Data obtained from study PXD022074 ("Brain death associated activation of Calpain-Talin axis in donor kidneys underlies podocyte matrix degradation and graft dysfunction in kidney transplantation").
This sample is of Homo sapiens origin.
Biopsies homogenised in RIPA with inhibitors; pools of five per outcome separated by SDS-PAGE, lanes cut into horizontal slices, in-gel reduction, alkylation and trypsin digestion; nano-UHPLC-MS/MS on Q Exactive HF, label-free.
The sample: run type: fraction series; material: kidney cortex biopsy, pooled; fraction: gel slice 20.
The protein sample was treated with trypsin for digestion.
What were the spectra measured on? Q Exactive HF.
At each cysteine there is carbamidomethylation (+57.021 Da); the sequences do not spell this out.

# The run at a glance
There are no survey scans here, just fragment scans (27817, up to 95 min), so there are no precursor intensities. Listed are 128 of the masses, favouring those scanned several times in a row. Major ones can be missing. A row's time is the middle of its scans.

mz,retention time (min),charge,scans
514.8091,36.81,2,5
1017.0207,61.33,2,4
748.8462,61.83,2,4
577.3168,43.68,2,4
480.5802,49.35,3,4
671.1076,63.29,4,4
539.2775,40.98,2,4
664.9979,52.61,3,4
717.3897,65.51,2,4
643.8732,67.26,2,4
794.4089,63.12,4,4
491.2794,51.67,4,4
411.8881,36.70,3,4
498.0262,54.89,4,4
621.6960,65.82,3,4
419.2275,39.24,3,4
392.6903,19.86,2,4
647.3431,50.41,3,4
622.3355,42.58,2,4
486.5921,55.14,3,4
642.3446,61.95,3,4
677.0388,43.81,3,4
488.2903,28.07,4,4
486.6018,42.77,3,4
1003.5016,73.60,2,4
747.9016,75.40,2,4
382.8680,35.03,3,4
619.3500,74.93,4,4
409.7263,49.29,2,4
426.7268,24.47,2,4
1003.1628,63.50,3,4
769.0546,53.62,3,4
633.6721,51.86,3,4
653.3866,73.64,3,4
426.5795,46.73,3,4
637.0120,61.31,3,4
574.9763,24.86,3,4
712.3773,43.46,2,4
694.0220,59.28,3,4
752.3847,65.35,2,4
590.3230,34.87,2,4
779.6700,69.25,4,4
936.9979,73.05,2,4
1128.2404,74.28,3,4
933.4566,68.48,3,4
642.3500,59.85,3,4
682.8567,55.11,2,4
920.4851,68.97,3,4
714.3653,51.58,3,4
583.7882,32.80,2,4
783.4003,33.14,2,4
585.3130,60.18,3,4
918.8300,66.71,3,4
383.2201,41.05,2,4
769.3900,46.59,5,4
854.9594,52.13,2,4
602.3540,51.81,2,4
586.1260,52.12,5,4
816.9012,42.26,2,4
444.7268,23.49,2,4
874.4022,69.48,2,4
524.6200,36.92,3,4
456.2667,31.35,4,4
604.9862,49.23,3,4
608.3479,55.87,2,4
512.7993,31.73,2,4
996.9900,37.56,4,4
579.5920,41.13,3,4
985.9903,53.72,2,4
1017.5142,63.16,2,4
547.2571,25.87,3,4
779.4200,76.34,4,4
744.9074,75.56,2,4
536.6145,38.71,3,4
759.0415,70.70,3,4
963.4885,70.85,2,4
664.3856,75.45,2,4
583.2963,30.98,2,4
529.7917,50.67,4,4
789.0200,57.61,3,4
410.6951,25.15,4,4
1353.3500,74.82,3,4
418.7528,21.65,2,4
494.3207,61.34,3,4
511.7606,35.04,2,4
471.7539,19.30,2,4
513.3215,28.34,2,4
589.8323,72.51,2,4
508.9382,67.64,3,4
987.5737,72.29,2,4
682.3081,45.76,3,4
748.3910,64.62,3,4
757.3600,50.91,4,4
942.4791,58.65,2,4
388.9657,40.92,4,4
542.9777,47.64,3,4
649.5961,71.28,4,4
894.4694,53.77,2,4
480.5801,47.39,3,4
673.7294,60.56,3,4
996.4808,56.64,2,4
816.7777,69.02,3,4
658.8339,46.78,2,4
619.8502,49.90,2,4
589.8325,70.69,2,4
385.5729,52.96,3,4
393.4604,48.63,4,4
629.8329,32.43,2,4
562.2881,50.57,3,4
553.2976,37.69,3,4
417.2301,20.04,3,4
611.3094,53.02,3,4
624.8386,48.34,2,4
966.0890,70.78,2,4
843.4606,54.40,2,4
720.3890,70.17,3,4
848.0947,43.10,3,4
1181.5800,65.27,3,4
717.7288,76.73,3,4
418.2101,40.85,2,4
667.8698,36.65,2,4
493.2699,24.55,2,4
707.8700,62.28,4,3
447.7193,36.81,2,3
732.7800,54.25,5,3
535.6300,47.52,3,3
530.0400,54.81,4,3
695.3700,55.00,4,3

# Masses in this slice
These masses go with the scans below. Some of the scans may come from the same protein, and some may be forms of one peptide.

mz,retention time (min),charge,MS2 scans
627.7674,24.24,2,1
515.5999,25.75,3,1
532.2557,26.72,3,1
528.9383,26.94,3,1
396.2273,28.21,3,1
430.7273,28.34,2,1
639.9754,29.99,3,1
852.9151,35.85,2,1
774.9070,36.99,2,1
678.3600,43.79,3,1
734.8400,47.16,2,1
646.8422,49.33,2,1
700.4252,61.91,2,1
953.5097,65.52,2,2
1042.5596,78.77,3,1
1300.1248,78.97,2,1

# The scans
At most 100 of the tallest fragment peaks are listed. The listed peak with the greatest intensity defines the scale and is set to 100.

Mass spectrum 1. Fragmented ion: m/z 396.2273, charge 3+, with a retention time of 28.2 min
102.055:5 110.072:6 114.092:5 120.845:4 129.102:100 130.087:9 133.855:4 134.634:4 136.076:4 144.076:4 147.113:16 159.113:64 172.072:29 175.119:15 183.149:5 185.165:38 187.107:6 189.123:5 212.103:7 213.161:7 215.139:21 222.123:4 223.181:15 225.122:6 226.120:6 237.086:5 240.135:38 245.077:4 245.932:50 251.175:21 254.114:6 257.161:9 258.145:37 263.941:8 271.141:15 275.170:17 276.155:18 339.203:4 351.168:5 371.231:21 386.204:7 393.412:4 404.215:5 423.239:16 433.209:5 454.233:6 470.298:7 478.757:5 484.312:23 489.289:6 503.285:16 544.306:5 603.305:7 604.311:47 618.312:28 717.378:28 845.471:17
Sequences that fit: {"VLEKVDVEQK": "99%"}
From: Calcineurin B homologous protein 1 (CHP1, Q99653)
Matched peaks:
y1	147.113
y2	275.170
y3	404.215
y4	503.285
y5	618.312
y6	717.378
y7	845.471
y7++	423.239
y9++	544.306
b2	213.161
b4	470.298
y1-H2O	129.102
y1-NH3	130.087
y2-H2O	257.161
y2-NH3	258.145
y3-H2O	386.204
y8-H2O++	478.757
a2	185.165
LEK internal	371.231
Imm-E	102.055

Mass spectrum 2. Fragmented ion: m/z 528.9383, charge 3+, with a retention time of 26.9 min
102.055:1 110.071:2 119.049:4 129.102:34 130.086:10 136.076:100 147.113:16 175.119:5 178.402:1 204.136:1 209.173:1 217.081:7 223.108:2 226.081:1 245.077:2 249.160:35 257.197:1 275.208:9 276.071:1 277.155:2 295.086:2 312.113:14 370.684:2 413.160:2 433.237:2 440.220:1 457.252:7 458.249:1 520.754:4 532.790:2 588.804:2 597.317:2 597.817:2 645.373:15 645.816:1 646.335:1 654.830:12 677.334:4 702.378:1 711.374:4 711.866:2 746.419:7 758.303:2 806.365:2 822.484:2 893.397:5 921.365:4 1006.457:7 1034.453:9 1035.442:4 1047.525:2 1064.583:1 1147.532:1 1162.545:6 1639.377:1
Sequences that fit: {"YIDENQDRYIKK": "99%"}
From: Cytosolic non-specific dipeptidase (CNDP2, Q96KP4)
Matched peaks:
y1	147.113
y2	275.208
y6	822.484
y8	1064.583
y8++	532.790
y9++	597.317
y10++	654.830
y11++	711.374
b2	277.155
b8	1034.453
y1-H2O	129.102
y1-NH3	130.086
y2-H2O	257.197
y9-NH3++	588.804
a2	249.160
a8	1006.457
DE-CO internal	217.081
DE internal	245.077
Imm-E	102.055
Imm-Y	136.076
y9++ iso1	597.817

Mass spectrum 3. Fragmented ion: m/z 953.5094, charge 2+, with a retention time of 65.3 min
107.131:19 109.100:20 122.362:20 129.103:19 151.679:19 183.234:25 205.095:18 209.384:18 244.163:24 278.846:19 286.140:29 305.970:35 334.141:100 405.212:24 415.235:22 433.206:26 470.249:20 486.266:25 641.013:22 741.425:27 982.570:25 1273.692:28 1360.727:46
Sequences that fit: {"FGEVISYQQLAALAGNPK": "99%"}
From: Methylated-DNA--protein-cysteine methyltransferase (MGMT, P16455)
Matched peaks:
y2	244.163
y4	415.235
y5	486.266
y8	741.425
y10	982.570
y12	1273.692
y13	1360.727
b2	205.095
b3	334.141
b4	433.206
y1-H2O	129.103
a4	405.212
GEV internal	286.140

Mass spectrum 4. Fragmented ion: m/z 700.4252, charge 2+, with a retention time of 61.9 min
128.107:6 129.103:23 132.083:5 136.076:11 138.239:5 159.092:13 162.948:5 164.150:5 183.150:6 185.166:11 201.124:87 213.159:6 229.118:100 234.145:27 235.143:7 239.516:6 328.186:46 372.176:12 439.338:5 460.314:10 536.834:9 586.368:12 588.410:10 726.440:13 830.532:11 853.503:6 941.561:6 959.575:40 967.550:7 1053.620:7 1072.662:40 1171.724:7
Sequences that fit: {"DIVLEEIKLISK": "99%"}
From: Molybdenum cofactor biosynthesis protein 1 (MOCS1, Q9NZB8)
Matched peaks:
y2	234.145
y4	460.314
y5	588.410
y7	830.532
y8	959.575
y9	1072.662
y9++	536.834
y10	1171.724
y10++	586.368
b2	229.118
b3	328.186
b9	1053.620
y1-H2O	129.103
y8-H2O	941.561
a2	201.124
IV-CO internal	185.166
IV internal	213.159
LEE internal	372.176

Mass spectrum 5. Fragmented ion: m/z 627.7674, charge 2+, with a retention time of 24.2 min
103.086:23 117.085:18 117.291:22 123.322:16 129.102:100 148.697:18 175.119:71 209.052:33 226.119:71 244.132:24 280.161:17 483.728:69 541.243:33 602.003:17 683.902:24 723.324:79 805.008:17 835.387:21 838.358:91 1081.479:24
Sequences that fit: {"(+42.01)-MDKDCEMKR": "99%"}
From: Methylated-DNA--protein-cysteine methyltransferase (MGMT, P16455)
Matched peaks:
y1	175.119
y5	723.324
y6	838.358
y7++	483.728
y8	1081.479
y8++	541.243
DK internal	244.132

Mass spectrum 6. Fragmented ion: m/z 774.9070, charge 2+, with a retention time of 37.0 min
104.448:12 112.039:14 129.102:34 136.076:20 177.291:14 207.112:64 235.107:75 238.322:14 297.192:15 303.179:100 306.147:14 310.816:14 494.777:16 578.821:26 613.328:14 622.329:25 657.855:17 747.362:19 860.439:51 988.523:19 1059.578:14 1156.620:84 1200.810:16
Sequences that fit: {"AYASPAKLESIDGAR": "99%"}
From: Glutamine amidotransferase-like class 1 domain-containing protein 1 (GATD1, Q8NB37)
Matched peaks:
y3	303.179
y7	747.362
y8	860.439
y9	988.523
y9++	494.777
y10	1059.578
y11	1156.620
y11++	578.821
y12++	622.329
y13++	657.855
b2	235.107
b3	306.147
y12-H2O++	613.328
a2	207.112
PAK internal	297.192
Imm-Y	136.076

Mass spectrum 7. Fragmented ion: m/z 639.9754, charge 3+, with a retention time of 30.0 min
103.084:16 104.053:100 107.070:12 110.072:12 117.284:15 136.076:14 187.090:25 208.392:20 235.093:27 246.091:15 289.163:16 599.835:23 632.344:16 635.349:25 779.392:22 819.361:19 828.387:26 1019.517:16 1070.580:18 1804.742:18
Sequences that fit: {"MNDSNSAGAGGPVKITENR": "90%"}
From: Ras-related protein Rab-8B (RAB8B, Q92930)
Matched peaks:
y2	289.163
y5	632.344
y10	1070.580
y12++	599.835
y13++	635.349
y16++	779.392
b2	246.091
y17-NH3++	828.387
Imm-M	104.053

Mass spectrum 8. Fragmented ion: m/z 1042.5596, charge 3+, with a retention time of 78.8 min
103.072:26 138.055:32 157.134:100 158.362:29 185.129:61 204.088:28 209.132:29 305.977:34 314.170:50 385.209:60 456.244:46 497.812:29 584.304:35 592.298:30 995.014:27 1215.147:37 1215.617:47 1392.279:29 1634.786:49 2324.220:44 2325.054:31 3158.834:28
Sequences that fit: {"ALEAAQIIIDVLQLPMSKEELVEESQTK": "90%"}
From: Pseudouridine-5'-phosphatase (PUDP, Q08623)
Matched peaks:
y5	592.298
y14	1634.786
y17++	995.014
y21++	1215.147
b2	185.129
b3	314.170
b4	385.209
b5	456.244
b6	584.304
a2	157.134

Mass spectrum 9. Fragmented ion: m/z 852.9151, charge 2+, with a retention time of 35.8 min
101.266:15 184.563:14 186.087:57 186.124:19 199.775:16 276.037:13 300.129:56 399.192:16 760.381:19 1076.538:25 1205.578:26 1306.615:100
Sequences that fit: {"GQNVTEEECLEKIR": "90%"}
From: Glycolipid transfer protein (GLTP, Q9NZD2)
Matched peaks:
y8	1076.538
y9	1205.578
y10	1306.615
b2	186.087
b3	300.129

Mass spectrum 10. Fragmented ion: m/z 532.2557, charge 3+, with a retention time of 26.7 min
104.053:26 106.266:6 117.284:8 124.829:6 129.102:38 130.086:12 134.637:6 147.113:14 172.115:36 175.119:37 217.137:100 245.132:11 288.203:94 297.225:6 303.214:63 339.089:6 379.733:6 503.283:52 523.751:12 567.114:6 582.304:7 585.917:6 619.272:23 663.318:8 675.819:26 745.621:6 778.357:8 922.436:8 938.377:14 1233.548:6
Sequences that fit: {"MILGNKCDMNDKR": "99%"}
From: Ras-related protein Rab-8B (RAB8B, Q92930)
Matched peaks:
y1	175.119
y2	303.214
y5	663.318
y6	778.357
y7	938.377
y10++	619.272
y11++	675.819
b2	245.132
a2	217.137
Imm-M	104.053

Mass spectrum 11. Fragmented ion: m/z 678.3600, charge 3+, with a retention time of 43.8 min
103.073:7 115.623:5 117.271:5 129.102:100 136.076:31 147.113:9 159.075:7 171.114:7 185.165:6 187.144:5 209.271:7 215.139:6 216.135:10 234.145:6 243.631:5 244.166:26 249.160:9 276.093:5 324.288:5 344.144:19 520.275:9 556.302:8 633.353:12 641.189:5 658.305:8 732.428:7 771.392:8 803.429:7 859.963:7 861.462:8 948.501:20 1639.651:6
Sequences that fit: {"GEKLDDLVSKSEVLGTQSK": "90%"}
From: Synaptobrevin homolog YKT6 (YKT6, O15498)
Matched peaks:
y1	147.113
y2	234.145
y5	520.275
y6	633.353
y7	732.428
y8	861.462
y9	948.501
y15++	803.429
y16++	859.963
b6	658.305
b7	771.392
y1-H2O	129.102
y2-H2O	216.135
a2	159.075
LDD internal	344.144

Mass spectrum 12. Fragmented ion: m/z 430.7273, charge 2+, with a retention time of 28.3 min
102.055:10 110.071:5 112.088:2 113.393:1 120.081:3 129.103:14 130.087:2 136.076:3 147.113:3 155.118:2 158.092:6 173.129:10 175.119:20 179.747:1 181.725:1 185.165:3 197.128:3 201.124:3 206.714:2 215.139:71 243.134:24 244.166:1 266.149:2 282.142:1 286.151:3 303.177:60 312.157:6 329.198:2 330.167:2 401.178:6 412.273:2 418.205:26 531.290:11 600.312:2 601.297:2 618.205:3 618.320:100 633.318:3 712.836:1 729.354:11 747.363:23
Sequences that fit: {"LESIDGAR": "99%"}
From: Glutamine amidotransferase-like class 1 domain-containing protein 1 (GATD1, Q8NB37)
Matched peaks:
y1	175.119
y3	303.177
y4	418.205
y5	531.290
y5++	266.149
y6	618.320
y7	747.363
b2	243.134
b3	330.167
y1-NH3	158.092
y3-NH3	286.151
y4-NH3	401.178
y6-H2O	600.312
y6-NH3	601.297
y7-H2O	729.354
b3-H2O	312.157
a2	215.139
SI-CO internal	173.129
SI internal	201.124
Imm-E	102.055
Imm-R-NH3	112.088

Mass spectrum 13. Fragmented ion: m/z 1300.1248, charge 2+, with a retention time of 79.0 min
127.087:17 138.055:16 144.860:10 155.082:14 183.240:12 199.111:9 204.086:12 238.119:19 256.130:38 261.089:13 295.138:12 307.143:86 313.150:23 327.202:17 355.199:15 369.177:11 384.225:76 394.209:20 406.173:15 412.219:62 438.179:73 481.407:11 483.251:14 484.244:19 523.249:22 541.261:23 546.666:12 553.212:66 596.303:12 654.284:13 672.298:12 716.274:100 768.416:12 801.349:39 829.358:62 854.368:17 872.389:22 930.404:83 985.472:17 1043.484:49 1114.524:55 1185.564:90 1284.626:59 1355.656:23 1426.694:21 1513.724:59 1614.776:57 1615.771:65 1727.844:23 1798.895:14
Sequences that fit: {"GPTGVEMEALTSAAVAALTLYDMCK": "99%"}
From: Molybdenum cofactor biosynthesis protein 1 (MOCS1, Q9NZB8)
Matched peaks:
y2	307.143
y3	438.179
y4	553.212
y5	716.274
y6	829.358
y7	930.404
y8	1043.484
y9	1114.524
y10	1185.564
y11	1284.626
y12	1355.656
y13	1426.694
y14	1513.724
y15	1614.776
y16	1727.844
y17	1798.895
b2	155.082
b3	256.130
b4	313.150
b5	412.219
b6	541.261
b7	672.298
b8	801.349
b9	872.389
b10	985.472
b3-H2O	238.119
b4-H2O	295.138
b5-H2O	394.209
b6-H2O	523.249
b7-H2O	654.284
b9-H2O	854.368
a2	127.087
a5	384.225
EM internal	261.089
PTGV internal	355.199
y15 iso1	1615.771

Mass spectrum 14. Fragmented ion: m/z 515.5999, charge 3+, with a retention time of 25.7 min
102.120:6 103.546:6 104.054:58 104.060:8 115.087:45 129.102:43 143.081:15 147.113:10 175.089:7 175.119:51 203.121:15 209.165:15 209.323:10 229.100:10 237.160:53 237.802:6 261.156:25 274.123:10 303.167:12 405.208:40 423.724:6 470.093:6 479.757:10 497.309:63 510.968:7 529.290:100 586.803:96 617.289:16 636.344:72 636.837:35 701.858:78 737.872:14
Sequences that fit: {"AAMVDVGRKPDTER": "99%"}
From: Molybdenum cofactor biosynthesis protein 1 (MOCS1, Q9NZB8)
Matched peaks:
y1	175.119
y3	405.208
y5	617.289
y8++	479.757
y9++	529.290
y10++	586.803
y11++	636.344
y12++	701.858
b2	143.081
b3	274.123
a2	115.087
Imm-M	104.054

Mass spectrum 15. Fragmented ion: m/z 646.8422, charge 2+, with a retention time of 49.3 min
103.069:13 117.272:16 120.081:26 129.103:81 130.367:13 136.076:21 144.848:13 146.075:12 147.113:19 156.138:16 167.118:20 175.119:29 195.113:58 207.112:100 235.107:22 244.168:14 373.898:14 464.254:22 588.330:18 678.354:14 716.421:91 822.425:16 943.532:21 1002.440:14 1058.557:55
Sequences that fit: {"SFDNIKNWIR": "99%"}
From: Ras-related protein Rab-8B (RAB8B, Q92930)
Matched peaks:
y1	175.119
y4	588.330
y5	716.421
y7	943.532
y8	1058.557
b2	235.107
a2	207.112
Imm-F	120.081

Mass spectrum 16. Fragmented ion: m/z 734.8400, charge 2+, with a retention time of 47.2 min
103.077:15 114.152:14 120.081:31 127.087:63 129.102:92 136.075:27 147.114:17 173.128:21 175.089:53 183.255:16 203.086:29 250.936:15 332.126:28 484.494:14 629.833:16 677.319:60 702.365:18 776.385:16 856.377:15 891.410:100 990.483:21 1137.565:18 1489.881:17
Sequences that fit: {"AMEFVDVTESNAR": "99%"}
From: Glutamine amidotransferase-like class 1 domain-containing protein 1 (GATD1, Q8NB37)
Matched peaks:
y6	677.319
y7	776.385
y8	891.410
y9	990.483
y10	1137.565
b2	203.086
b3	332.126
a2	175.089
Imm-F	120.081

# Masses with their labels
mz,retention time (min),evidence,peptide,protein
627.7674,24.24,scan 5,(+42.01)-MDKDCEMKR,MGMT
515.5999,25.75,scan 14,AAMVDVGRKPDTER,MOCS1
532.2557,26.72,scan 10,MILGNKCDMNDKR,RAB8B
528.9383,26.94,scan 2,YIDENQDRYIKK,CNDP2
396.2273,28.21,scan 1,VLEKVDVEQK,CHP1
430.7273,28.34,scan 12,LESIDGAR,GATD1
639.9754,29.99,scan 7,MNDSNSAGAGGPVKITENR,RAB8B
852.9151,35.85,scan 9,GQNVTEEECLEKIR,GLTP
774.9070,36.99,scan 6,AYASPAKLESIDGAR,GATD1
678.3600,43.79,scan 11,GEKLDDLVSKSEVLGTQSK,YKT6
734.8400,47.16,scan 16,AMEFVDVTESNAR,GATD1
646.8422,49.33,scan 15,SFDNIKNWIR,RAB8B
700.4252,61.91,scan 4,DIVLEEIKLISK,MOCS1
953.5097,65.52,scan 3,FGEVISYQQLAALAGNPK,MGMT
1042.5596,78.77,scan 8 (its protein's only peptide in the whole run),ALEAAQIIIDVLQLPMSKEELVEESQTK,PUDP (rests on one peptide)
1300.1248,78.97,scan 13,GPTGVEMEALTSAAVAALTLYDMCK,MOCS1

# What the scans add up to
- Scans 3 and 5: 2 peptides of Methylated-DNA--protein-cysteine methyltransferase (MGMT, P16455). These scans cover residues 1-9 and 108-125 of its 207 residues.
- Scans 4, 13 and 14: 3 peptides of Molybdenum cofactor biosynthesis protein 1 (MOCS1, Q9NZB8). These scans cover residues 491-504, 585-609 and 614-625 of its 636 residues.
- Scans 6, 12 and 16: 3 peptides of Glutamine amidotransferase-like class 1 domain-containing protein 1 (GATD1, Q8NB37). These scans cover residues 50-62 and 71-85 of its 220 residues.
- Scans 7, 10 and 15: 3 peptides of Ras-related protein Rab-8B (RAB8B, Q92930). These scans cover residues 95-104, 117-129 and 177-195 of its 207 residues.